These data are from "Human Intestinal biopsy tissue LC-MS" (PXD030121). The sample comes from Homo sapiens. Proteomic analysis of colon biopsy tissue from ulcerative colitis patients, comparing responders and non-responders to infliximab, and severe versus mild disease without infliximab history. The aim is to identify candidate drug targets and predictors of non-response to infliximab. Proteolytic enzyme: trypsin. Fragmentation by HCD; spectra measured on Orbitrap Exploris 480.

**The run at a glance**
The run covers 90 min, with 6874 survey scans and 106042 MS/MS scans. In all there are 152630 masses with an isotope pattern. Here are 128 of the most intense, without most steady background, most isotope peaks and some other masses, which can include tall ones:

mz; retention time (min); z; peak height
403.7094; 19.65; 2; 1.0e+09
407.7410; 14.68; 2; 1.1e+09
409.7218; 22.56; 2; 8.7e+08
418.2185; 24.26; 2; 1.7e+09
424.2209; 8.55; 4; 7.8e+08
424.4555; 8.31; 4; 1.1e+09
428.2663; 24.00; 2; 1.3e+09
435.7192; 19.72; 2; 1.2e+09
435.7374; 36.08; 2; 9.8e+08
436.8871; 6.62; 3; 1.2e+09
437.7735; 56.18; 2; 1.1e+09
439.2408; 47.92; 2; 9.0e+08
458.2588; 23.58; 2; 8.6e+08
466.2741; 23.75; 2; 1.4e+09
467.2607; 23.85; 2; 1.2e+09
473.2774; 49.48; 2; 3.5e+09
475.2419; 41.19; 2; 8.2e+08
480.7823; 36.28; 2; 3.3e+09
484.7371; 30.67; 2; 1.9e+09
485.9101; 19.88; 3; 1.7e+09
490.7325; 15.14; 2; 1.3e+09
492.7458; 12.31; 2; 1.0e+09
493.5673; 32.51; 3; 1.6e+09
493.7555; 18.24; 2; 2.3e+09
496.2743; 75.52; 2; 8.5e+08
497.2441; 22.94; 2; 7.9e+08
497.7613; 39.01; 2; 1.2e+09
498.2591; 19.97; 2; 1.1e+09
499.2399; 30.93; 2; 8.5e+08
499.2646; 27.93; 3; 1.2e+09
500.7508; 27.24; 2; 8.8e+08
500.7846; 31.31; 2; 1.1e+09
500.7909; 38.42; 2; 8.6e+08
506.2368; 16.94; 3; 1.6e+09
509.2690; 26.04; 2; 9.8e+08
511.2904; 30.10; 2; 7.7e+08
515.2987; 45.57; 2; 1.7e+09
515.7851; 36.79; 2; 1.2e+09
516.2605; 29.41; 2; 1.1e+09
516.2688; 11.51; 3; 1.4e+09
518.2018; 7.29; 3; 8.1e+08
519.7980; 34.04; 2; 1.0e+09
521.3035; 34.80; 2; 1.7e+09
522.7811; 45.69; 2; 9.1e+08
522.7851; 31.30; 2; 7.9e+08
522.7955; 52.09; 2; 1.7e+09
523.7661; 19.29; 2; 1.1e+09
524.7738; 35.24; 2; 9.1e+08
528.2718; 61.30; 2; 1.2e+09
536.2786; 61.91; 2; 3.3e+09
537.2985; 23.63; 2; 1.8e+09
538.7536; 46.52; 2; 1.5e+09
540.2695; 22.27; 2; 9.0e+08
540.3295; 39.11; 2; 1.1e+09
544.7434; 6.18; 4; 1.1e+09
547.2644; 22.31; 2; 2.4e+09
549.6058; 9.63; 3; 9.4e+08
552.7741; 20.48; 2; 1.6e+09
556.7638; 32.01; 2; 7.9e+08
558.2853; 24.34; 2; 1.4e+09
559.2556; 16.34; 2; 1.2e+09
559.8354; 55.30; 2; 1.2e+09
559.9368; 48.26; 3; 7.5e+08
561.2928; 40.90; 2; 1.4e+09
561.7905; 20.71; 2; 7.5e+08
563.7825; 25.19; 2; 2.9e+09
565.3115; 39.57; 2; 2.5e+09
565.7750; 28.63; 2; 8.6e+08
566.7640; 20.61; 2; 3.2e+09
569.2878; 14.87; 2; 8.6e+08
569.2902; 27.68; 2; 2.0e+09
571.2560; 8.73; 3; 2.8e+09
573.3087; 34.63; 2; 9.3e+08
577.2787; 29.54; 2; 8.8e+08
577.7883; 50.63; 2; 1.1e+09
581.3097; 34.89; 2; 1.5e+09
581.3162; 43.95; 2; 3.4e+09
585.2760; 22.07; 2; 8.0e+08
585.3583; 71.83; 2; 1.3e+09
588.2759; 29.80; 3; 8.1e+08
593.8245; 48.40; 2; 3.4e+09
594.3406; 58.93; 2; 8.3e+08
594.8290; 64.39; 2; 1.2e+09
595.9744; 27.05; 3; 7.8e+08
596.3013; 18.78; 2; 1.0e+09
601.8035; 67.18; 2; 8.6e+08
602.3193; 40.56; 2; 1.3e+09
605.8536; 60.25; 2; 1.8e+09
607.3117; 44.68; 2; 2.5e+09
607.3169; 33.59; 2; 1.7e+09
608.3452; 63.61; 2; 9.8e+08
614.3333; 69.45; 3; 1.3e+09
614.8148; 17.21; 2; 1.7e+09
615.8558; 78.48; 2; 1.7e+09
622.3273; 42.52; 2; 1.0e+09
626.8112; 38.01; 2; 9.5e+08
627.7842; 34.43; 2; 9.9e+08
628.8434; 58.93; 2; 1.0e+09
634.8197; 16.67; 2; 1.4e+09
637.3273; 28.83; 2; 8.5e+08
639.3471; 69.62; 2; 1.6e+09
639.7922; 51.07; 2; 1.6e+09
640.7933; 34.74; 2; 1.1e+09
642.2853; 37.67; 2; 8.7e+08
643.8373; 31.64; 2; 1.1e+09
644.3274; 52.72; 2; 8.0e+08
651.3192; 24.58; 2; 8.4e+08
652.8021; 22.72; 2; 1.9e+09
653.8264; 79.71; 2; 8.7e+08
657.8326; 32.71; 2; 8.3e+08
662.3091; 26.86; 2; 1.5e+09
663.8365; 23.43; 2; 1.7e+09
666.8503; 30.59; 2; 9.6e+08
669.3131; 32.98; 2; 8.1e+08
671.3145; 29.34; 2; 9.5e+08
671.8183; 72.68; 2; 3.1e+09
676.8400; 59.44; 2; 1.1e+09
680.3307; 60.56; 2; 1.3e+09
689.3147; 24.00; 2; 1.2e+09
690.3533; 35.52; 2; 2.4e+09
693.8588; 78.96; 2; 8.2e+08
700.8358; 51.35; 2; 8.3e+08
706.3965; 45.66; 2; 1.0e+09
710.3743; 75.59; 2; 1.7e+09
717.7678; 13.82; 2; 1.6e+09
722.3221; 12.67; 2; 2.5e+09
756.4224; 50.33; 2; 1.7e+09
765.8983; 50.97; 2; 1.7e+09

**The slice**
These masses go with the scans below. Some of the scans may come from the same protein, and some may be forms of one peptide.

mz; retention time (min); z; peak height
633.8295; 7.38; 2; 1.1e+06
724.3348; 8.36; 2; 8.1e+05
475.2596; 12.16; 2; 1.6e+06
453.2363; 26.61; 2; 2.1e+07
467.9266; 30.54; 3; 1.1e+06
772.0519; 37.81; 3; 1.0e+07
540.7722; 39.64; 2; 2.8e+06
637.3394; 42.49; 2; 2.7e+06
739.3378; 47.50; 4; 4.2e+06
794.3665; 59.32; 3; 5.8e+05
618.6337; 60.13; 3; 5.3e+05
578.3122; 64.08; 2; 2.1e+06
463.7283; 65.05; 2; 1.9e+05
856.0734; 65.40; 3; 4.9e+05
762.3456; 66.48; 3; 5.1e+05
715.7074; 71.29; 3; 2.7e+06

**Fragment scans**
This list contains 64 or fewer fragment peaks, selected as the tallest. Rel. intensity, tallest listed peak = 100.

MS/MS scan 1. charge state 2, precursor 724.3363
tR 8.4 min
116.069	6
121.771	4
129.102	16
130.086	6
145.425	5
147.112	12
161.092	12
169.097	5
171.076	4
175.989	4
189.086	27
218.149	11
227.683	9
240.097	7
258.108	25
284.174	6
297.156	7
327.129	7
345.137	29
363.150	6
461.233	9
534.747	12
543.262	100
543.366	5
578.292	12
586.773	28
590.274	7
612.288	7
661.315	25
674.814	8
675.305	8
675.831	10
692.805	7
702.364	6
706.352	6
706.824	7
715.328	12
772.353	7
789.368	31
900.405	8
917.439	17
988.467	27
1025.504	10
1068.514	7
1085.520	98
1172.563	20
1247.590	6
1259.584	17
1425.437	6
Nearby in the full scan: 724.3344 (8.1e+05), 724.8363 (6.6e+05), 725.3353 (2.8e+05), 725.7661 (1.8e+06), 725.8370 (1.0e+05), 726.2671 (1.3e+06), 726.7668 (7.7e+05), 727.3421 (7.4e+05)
Assignments:
147.112: y1+ +K
218.149: y2+ +A
461.233: y4+ +NE
590.274: y5+ +E
661.315: y6+ +A
789.368: y7+ +Q
917.439: y8+ +Q
988.467: y9+ +A
1085.520: y10+ +P
543.262: y10++
1172.563: y11+ +S
586.773: y11++
1259.584: y12+ +S
189.086: b2+ +ST
363.150: b4+ +SS
129.102: y1-H2O+
130.086: y1-NH3+
772.353: y7-NH3+
900.405: y8-NH3+
534.747: y10-NH3++
171.076: b2-H2O+
258.108: b3-H2O+
345.137: b4-H2O+
161.092: a2+
715.328: precursor-H2O++
169.097: internal PA
297.156: internal PAQ
Peptide matches:
#1 STSSPAQQAENEAK, probability 99%
Protein: NSFL1 cofactor p47 (NSFL1C, Q9UNZ2)

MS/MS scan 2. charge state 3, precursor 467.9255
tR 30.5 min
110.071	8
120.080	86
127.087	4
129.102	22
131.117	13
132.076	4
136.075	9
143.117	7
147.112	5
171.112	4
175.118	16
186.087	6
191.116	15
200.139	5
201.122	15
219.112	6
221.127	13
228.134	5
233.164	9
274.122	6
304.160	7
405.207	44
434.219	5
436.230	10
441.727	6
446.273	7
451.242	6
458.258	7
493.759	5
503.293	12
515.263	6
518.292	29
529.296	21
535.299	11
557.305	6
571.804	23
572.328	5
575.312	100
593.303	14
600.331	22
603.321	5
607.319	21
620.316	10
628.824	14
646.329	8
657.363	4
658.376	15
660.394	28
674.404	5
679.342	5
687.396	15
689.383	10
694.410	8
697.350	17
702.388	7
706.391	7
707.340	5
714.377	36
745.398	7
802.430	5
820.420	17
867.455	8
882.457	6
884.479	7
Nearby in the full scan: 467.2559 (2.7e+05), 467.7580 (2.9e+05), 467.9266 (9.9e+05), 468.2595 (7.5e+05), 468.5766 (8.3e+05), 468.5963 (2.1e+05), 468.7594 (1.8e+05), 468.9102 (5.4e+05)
Assignments:
175.118: y1+ +R
304.160: y2+ +E
405.207: y3+ +T
518.292: y4+ +L
575.312: y5+ +G
802.430: y7+ +NL
458.258: b4+
529.296: b5+ +A
600.331: b6+ +A
714.377: b7+ +N
884.479: b9+ +LG
557.305: y5-H2O+
628.824: y12-NH3++
697.350: b7-NH3+
867.455: b9-NH3+
Peptide matches:
#1 KSELAANLGLTER, probability 99%
Protein: Homeobox protein CDX-1 (CDX1, P47902)

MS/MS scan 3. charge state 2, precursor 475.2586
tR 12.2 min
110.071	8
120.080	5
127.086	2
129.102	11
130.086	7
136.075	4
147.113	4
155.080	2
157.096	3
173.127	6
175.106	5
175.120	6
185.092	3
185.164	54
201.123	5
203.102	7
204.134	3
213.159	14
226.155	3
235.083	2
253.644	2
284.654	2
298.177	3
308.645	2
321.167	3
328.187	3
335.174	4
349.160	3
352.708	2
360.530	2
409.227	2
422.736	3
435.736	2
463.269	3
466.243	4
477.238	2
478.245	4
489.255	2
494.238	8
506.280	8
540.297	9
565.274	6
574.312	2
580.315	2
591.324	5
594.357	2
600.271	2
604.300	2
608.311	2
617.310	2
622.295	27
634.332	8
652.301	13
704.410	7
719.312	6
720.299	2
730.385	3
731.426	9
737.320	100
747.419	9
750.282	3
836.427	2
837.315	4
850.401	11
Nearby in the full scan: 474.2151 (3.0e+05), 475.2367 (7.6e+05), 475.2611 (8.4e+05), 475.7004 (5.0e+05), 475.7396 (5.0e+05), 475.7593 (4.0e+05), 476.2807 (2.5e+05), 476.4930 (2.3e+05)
Assignments:
147.113: y1+ +K
204.134: y2+ +G
335.174: y3+ +M
506.280: y4+ +K[Carbamyl]
253.644: y4++
634.332: y5+ +Q
747.419: y6+ +L
203.102: b2+ +TT
129.102: y1-H2O+
130.086: y1-NH3+
489.255: y4-NH3+
617.310: y5-NH3+
730.385: y6-NH3+
185.092: b2-H2O+
298.177: b3-H2O+
175.106: a2+
Peptide matches:
#1 TTLQK[Carbamyl]MGK, probability 90%
Protein: Chromobox protein homolog 3 (CBX3, Q13185)

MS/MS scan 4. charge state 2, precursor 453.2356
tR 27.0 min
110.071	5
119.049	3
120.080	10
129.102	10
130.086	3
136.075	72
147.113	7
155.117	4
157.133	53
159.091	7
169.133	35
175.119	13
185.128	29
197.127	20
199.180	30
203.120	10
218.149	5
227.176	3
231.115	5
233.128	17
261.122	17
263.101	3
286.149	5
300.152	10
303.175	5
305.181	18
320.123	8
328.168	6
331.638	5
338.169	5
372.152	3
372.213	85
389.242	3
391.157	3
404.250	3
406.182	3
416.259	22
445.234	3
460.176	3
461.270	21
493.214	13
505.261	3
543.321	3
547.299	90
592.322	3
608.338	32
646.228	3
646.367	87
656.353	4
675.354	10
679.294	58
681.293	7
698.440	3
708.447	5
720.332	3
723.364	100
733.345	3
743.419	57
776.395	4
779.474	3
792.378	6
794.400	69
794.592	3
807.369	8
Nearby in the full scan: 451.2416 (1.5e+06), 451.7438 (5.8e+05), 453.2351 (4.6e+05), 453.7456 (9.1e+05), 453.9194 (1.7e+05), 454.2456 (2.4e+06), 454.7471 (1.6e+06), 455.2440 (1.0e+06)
Assignments:
175.119: y1+ +R
406.182: y3+ +AC[Carbamidomethyl]
493.214: y4+ +S
679.294: y5+ +W
792.378: y6+ +I
227.176: b2+ +II
331.638: y5-NH3++
199.180: a2+
159.091: imm(W)
Peptide matches:
#1 IIWSAC[Carbamidomethyl]R, probability 80%
Protein: Platelet-derived growth factor receptor beta (PDGFRB, P09619), if the peptide is right

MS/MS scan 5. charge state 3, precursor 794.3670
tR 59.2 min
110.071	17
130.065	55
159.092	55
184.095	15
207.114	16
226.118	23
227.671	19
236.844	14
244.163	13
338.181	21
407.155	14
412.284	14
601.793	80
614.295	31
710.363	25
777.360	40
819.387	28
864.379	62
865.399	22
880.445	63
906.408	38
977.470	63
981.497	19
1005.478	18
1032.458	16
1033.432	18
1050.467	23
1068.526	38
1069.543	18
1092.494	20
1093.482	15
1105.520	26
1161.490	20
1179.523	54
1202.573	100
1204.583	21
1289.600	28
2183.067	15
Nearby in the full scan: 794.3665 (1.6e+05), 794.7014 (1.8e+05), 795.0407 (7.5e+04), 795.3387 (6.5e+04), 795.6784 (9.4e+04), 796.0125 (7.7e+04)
Assignments:
338.181: y2+ +YR
614.295: y4+ +FE
777.360: y5+ +Y
864.379: y6+ +S
977.470: y7+ +L
1105.520: y8+ +Q
1202.573: y9+ +P
601.793: y9++
1289.600: y10+ +S
906.408: b8+
1092.494: b9+ +W
1179.523: b10+ +S
1161.490: b10-H2O+
226.118: internal PQ
110.071: imm(H)
159.092: imm(W)
Peptide matches:
#1 LNEHPSNNWSPQLSYFEYR, probability 99%
Protein: Laminin subunit gamma-2 (LAMC2, Q13753)

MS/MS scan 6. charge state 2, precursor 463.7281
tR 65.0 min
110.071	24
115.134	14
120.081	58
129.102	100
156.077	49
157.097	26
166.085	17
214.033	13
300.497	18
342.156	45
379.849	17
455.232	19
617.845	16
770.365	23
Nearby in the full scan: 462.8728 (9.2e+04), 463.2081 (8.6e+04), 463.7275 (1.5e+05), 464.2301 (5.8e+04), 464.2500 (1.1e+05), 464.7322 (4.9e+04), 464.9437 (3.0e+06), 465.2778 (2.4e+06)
Assignments:
156.077: y1+ +H
342.156: y2+ +W
770.365: y5+ +EWL
157.097: b2+ +GV
129.102: a2+
110.071: imm(H)
Peptide matches:
#1 GVEWLWH, probability 98%
Protein: Plakophilin-2 (PKP2, Q99959)

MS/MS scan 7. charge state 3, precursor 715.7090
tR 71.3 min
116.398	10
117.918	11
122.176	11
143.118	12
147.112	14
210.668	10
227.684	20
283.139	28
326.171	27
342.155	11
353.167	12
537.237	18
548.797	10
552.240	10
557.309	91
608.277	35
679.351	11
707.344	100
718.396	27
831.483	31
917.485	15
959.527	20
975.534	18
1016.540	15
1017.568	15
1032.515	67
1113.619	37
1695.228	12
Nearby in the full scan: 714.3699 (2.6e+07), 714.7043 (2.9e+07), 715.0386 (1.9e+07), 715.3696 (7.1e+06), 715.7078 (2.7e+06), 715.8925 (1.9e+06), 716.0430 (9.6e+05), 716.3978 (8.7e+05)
Assignments:
147.112: y1+ +K
718.396: y6+
831.483: y7+ +L
959.527: y8+ +Q
1113.619: y10+ +PG
557.309: y10++
537.237: b6+
608.277: b7+ +A
707.344: b8+ +V
917.485: b10+ +PL
1032.515: b11+ +D
548.797: y10-NH3++
143.118: a2+
679.351: a8+
283.139: internal PGQ
326.171: internal PLD
Peptide matches:
#1 AVGGDHAVPLDPGQLETVLEK, probability 90%
Protein: Sorting nexin-11 (SNX11, Q9Y5W9)

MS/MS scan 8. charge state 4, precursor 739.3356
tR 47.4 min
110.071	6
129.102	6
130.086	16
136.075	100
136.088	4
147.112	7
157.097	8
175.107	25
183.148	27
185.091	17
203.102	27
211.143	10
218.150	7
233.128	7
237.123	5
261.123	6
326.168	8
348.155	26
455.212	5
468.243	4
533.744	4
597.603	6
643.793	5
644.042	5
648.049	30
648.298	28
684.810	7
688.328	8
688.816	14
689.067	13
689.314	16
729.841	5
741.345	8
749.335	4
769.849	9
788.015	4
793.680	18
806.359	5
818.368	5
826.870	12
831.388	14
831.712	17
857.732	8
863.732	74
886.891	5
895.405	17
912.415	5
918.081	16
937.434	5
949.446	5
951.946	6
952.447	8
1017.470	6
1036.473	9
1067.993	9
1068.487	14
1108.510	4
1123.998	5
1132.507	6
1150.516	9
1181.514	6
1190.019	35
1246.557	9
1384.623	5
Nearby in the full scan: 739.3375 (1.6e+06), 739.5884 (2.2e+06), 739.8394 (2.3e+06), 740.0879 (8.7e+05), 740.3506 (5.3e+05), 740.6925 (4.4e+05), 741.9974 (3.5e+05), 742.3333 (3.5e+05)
Assignments:
147.112: y1+ +K
218.150: y2+ +A
468.243: y4+ +SY
688.328: y6+ +GY
949.446: y8+ +NF
1036.473: y9+ +S
1150.516: y10+ +N
1384.623: y12+ +PH
741.345: y13++ +P
769.849: y14++ +G
826.870: y15++ +N
895.405: y16++ +H
951.946: y17++ +I
1017.470: y18++ +M
1067.993: y19++ +T
1132.507: y20++ +E
1190.019: y21++ +D
793.680: y21+++
1246.557: y22++ +I
831.388: y22+++
863.732: y23+++ +P
648.049: y23++++
918.081: y24+++ +Y
688.816: y24++++
203.102: b2+ +TT
129.102: y1-H2O+
130.086: y1-NH3+
818.368: y7-NH3+
886.891: y16-NH3++
1123.998: y20-NH3++
1181.514: y21-NH3++
185.091: b2-H2O+
348.155: b3-H2O+
175.107: a2+
183.148: internal PI-CO
211.143: internal PI
233.128: internal YP-CO
261.123: internal YP
326.168: internal PID
455.212: internal PIDE
110.071: imm(H)
136.075: imm(Y)
648.298: y23++++ 13C
689.067: y24++++ 13C
689.314: y24++++ 13C2
952.447: y17++ 13C
1068.487: y19++ 13C
Peptide matches:
#1 TTYPIDETMIHNGPPHNSNFGYSYAK, probability 99%
Protein: GDP-L-fucose synthase (GFUS, Q13630)

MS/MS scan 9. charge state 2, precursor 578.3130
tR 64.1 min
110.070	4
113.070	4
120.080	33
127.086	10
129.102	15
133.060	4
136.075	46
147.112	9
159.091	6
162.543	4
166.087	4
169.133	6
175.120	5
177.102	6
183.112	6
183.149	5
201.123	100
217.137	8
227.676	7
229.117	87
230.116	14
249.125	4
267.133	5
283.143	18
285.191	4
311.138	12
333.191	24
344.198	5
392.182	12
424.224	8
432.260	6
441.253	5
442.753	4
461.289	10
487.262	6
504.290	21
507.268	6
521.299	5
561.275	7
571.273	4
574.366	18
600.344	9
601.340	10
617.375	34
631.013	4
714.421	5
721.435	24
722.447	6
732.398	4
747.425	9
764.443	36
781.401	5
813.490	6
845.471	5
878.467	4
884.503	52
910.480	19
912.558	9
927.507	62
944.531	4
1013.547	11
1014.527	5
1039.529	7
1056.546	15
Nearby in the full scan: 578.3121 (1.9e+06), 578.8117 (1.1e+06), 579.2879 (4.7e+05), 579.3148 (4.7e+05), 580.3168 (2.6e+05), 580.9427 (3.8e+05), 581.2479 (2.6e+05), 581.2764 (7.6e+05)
Assignments:
147.112: y1+ +K
333.191: y2+ +W
504.290: y3+ +K[Carbamyl]
617.375: y4+ +L
764.443: y5+ +F
927.507: y6+ +Y
1056.546: y7+ +E
229.117: b2+ +VE
392.182: b3+ +Y
129.102: y1-H2O+
487.262: y3-NH3+
600.344: y4-NH3+
910.480: y6-NH3+
1039.529: y7-NH3+
201.123: a2+
283.143: internal YF-CO
285.191: internal LK[Carbamyl]
311.138: internal YF
424.224: internal YFL
432.260: internal FLK[Carbamyl]
120.080: imm(F)
136.075: imm(Y)
159.091: imm(W)
Peptide matches:
#1 VEYFLK[Carbamyl]WK, probability 90%
Protein: Chromobox protein homolog 3 (CBX3, Q13185)

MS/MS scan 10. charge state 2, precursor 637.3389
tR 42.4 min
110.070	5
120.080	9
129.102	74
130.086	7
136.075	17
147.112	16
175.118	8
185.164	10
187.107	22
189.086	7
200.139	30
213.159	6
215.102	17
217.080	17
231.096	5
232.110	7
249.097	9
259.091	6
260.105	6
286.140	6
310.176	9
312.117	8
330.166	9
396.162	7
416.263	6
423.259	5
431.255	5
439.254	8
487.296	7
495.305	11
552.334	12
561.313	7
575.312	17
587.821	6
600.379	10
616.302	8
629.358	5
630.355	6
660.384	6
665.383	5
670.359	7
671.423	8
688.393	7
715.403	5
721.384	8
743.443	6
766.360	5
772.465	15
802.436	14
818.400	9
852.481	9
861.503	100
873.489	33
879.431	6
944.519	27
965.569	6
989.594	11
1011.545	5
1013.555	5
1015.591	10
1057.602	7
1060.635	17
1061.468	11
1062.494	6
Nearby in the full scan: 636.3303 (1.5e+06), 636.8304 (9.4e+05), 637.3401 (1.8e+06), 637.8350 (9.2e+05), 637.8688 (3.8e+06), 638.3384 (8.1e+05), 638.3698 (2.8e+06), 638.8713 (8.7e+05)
Against scan 2, the neutral mass is about 128.09 Da lighter. Shared peaks include that scan's y1+, y5+ and y7+. Moved by the same mass: that scan's b4+ to 330.166 (b3+ here).
Assignments:
175.118: y1+ +R
575.312: y5+
688.393: y6+ +L
802.436: y7+ +N
873.489: y8+ +A
944.519: y9+ +A
1057.602: y10+ +L
217.080: b2+ +SE
330.166: b3+ +L
189.086: a2+
Peptide matches:
#1 SELAANLGLTER, probability 99%
Protein: Homeobox protein CDX-1 (CDX1, P47902)
Probable second peptide in the scan: DVAKPVIELYK (2+, m/z 637.87): y1+ 147.112, b2+ 215.102, b3+ 286.140, y2+ 310.176, y3+ 423.259, y5+ 665.383, b8+ 852.481, y7+ 861.503, y8+ 989.594, y9+ 1060.635

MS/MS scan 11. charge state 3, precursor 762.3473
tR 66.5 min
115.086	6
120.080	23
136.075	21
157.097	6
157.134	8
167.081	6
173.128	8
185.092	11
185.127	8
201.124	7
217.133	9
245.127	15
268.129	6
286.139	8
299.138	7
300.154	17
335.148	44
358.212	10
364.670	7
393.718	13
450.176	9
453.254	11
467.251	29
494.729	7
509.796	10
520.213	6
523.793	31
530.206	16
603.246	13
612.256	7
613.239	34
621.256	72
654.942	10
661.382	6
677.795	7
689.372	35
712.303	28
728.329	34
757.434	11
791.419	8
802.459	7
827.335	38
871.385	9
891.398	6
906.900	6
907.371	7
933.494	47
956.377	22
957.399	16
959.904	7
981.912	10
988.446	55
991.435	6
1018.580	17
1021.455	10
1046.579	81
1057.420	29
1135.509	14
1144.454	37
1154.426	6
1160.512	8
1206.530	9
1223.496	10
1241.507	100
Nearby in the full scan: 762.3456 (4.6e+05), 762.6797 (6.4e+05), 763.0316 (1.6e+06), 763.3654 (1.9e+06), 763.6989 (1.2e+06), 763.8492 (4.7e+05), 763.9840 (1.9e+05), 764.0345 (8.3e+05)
Assignments:
728.329: y6+
364.670: y6++
891.398: y7+ +Y
988.446: y8+ +P
494.729: y8++
1135.509: y9+ +F
185.127: b2+ +LA
300.154: b3+ +D
157.134: a2+
120.080: imm(F)
136.075: imm(Y)
Peptide matches:
#1 LADLGYGC[Carbamidomethyl]GTAAFPYPMMHGR, probability 90%
Protein: UPF0461 protein C5orf24 (C5orf24, Q7Z6I8)

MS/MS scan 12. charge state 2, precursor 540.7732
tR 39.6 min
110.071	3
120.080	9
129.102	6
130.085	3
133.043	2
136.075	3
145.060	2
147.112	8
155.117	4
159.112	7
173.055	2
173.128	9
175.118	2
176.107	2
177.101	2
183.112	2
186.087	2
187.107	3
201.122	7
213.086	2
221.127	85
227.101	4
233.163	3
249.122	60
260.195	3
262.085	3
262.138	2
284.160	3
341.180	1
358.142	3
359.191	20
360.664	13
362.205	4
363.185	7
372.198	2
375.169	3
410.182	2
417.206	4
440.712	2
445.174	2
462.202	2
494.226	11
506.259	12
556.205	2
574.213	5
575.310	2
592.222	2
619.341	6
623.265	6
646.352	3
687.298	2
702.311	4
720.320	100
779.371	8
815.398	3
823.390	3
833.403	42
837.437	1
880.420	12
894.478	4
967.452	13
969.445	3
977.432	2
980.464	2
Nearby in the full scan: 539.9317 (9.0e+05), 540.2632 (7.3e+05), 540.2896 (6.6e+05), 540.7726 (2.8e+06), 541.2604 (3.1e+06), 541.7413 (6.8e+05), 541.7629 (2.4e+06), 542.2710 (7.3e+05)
Assignments:
147.112: y1+ +K
262.138: y2+ +D
359.191: y3+ +P
506.259: y4+ +F
619.341: y5+ +I
779.371: y6+ +C[Carbamidomethyl]
880.420: y7+ +T
440.712: y7++
967.452: y8+ +S
201.122: b2+ +LS
462.202: b4+ +TC[Carbamidomethyl]
129.102: y1-H2O+
130.085: y1-NH3+
341.180: y3-H2O+
183.112: b2-H2O+
284.160: b3-H2O+
173.128: a2+
375.169: internal TC[Carbamidomethyl]I
120.080: imm(F)
133.043: imm(C(cam))
Peptide matches:
#1 LSTC[Carbamidomethyl]IFPDK, probability 99%
Protein: GDP-L-fucose synthase (GFUS, Q13630)

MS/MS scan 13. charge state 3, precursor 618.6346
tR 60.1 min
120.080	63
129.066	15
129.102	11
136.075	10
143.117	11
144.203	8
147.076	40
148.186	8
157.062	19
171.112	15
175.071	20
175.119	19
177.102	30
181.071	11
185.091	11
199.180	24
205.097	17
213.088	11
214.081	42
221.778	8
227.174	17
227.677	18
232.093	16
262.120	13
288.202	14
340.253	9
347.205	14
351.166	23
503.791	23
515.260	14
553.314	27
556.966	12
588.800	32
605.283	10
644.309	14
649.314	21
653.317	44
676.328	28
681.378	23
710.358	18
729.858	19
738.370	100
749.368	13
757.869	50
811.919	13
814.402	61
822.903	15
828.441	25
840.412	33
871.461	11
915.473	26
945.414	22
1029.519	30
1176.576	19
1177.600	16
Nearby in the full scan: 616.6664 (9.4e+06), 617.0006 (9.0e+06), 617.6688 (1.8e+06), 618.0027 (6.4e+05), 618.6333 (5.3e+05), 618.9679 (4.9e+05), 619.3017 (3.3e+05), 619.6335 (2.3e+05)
Assignments:
175.119: y1+ +R
288.202: y2+ +L
553.314: y4+ +HQ
681.378: y5+ +Q
828.441: y6+ +F
915.473: y7+ +S
1029.519: y8+ +N
515.260: y8++
1176.576: y9+ +F
588.800: y9++
653.317: y10++ +E
738.370: y12++ +GL
811.919: y13++ +F
840.412: y14++ +G
175.071: b2+ +SS
232.093: b3+ +G
644.309: y10-H2O++
729.858: y12-NH3++
157.062: b2-H2O+
214.081: b3-H2O+
147.076: a2+
143.117: internal GL-CO
171.112: internal GL
177.102: internal GF-CO
205.097: internal GF
262.120: internal FN
120.080: imm(F)
Peptide matches:
#1 SSGFGLEFNSFQHQLR, probability 99%
Protein: Activating signal cointegrator 1 (TRIP4, Q15650)

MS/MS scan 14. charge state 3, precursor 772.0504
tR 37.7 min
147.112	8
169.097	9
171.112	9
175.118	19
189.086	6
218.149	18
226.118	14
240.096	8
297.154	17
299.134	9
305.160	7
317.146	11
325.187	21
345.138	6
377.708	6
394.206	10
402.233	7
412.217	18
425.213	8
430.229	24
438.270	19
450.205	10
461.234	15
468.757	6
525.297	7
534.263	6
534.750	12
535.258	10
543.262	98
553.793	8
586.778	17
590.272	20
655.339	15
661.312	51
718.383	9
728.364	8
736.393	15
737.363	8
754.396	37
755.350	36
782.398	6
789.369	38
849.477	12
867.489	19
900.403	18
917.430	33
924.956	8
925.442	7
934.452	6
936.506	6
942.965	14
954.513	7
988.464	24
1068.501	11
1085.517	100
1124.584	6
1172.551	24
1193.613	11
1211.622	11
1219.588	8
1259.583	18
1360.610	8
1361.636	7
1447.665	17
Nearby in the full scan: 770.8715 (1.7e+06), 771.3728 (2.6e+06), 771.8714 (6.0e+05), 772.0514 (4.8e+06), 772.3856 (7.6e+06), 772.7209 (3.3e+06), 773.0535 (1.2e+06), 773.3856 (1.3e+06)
Against scan 1, the neutral mass is about 866.47 Da heavier. Shared peaks include scan 1's y7+, y8+, y9+, y10+, y10++, y11+, y11++ and y12+.
Assignments:
147.112: y1+ +K
218.149: y2+ +A
461.234: y4+ +NE
590.272: y5+ +E
661.312: y6+ +A
789.369: y7+ +Q
917.430: y8+ +Q
988.464: y9+ +A
1085.517: y10+ +P
543.262: y10++
1172.551: y11+ +S
586.778: y11++
1259.583: y12+ +S
1447.665: y14+ +ST
942.965: y18++
171.112: b2+ +LG
430.229: b5+ +STA
655.339: b7+ +PQ
867.489: b9+ +VL
954.513: b10+ +S
900.403: y8-NH3+
1068.501: y10-NH3+
534.263: y10-H2O++
534.750: y10-NH3++
934.452: y18-NH3++
412.217: b5-H2O+
736.393: b8-H2O+
849.477: b9-H2O+
936.506: b10-H2O+
1124.584: b12-H2O+
1211.622: b13-H2O+
402.233: a5+
169.097: internal AP
189.086: internal ST
226.118: internal PQ
297.154: internal APQ
317.146: internal GSTA
325.187: internal PQV
425.213: internal PAQQ
438.270: internal PQVL
525.297: internal PQVLS
Peptide matches:
#1 LGSTAPQVLSTSSPAQQAENEAK, probability 99%
Protein: NSFL1 cofactor p47 (NSFL1C, Q9UNZ2)

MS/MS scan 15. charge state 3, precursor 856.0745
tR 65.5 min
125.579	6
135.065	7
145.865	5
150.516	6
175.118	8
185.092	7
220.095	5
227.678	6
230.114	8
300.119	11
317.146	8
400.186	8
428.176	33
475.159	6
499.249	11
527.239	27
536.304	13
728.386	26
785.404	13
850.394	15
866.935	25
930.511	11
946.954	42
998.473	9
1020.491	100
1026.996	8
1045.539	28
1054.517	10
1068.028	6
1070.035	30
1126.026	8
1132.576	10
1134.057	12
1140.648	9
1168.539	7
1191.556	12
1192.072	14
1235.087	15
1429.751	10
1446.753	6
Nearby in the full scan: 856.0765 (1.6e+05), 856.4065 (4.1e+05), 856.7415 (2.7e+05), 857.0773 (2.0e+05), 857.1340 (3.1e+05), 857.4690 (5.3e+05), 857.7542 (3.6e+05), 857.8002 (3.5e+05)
Assignments:
175.118: y1+ +R
536.304: y9++
728.386: y13++
785.404: y14++ +N
866.935: y15++ +Y
946.954: y16++ +C[Carbamidomethyl]
1020.491: y17++ +F
1070.035: y18++ +V
1134.057: y19++ +Q
1191.556: y20++ +D
1235.087: y21++ +S
185.092: b2+ +PS
300.119: b3+ +D
428.176: b4+ +Q
527.239: b5+ +V
499.249: a5+
850.394: precursor-NH3+++
Peptide matches:
#1 PSDQVFC[Carbamidomethyl]YNPATDSWSAVRPLR, probability 99%
Protein: Kelch repeat and BTB domain-containing protein 11 (KBTBD11, O94819)

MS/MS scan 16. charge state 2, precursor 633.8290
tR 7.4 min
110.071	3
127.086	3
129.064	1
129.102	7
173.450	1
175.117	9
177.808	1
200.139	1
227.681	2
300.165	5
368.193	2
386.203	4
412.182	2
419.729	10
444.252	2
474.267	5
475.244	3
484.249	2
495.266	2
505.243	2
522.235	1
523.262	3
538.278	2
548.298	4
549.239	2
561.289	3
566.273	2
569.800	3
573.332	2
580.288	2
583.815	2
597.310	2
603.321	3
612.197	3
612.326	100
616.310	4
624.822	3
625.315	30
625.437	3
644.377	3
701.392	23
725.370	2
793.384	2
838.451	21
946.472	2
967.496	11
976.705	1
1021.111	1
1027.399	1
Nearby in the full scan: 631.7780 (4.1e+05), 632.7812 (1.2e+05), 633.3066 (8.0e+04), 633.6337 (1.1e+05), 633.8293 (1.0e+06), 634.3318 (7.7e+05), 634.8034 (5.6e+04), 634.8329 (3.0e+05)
Assignments:
175.117: y1+ +R
474.267: y4+ +AVE
573.332: y5+ +V
644.377: y6+ +A
701.392: y7+ +G
838.451: y8+ +H
419.729: y8++
967.496: y9+ +E
484.249: y9++
569.800: y10++ +K[Carbamyl]
129.064: b2+ +GA
300.165: b3+ +K[Carbamyl]
566.273: b5+ +EH
793.384: b8+ +GAV
386.203: y3-NH3+
475.244: y9-H2O++
561.289: y10-NH3++
412.182: b4-NH3+
549.239: b5-NH3+
946.472: b10-NH3+
624.822: precursor-H2O++
625.315: precursor-NH3++
110.071: imm(H)
Peptide matches:
#1 GAK[Carbamyl]EHGAVAVER, probability 80%
#2 [Carbamyl]-GAKEHGAVAVER, probability 10%
Protein: NSFL1 cofactor p47 (NSFL1C, Q9UNZ2)

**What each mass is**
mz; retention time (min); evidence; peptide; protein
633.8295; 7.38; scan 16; GAK[Carbamyl]EHGAVAVER (site uncertain); NSFL1C
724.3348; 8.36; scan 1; STSSPAQQAENEAK; NSFL1C
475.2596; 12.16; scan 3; TTLQK[Carbamyl]MGK; CBX3
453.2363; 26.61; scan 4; IIWSAC[Carbamidomethyl]R (uncertain); PDGFRB, if the peptide is right
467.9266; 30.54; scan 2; KSELAANLGLTER; CDX1
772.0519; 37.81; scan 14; LGSTAPQVLSTSSPAQQAENEAK; NSFL1C
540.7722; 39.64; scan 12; LSTC[Carbamidomethyl]IFPDK; GFUS
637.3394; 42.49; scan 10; SELAANLGLTER; CDX1
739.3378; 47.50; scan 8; TTYPIDETMIHNGPPHNSNFGYSYAK; GFUS
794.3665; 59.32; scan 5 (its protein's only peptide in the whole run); LNEHPSNNWSPQLSYFEYR; LAMC2 (rests on one peptide)
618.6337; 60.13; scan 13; SSGFGLEFNSFQHQLR; TRIP4
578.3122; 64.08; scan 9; VEYFLK[Carbamyl]WK; CBX3
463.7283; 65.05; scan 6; GVEWLWH; PKP2
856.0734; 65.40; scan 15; PSDQVFC[Carbamidomethyl]YNPATDSWSAVRPLR; KBTBD11
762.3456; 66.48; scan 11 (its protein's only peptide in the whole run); LADLGYGC[Carbamidomethyl]GTAAFPYPMMHGR; C5orf24 (rests on one peptide)
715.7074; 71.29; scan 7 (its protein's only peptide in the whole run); AVGGDHAVPLDPGQLETVLEK; SNX11 (rests on one peptide)

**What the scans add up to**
- Scans 1, 14 and 16: 3 peptides of NSFL1 cofactor p47 (NSFL1C, Q9UNZ2). These scans cover residues 125-136 and 260-282 of its 370 residues.
- Scans 2 and 10: 2 peptides of Homeobox protein CDX-1 (CDX1, P47902). These scans cover residues 184-196 of its 265 residues.
- Scans 3 and 9: 2 peptides of Chromobox protein homolog 3 (CBX3, Q13185). These scans cover residues 6-13 and 45-52 of its 183 residues.
- Scans 8 and 12: 2 peptides of GDP-L-fucose synthase (GFUS, Q13630). These scans cover residues 113-147 of its 321 residues.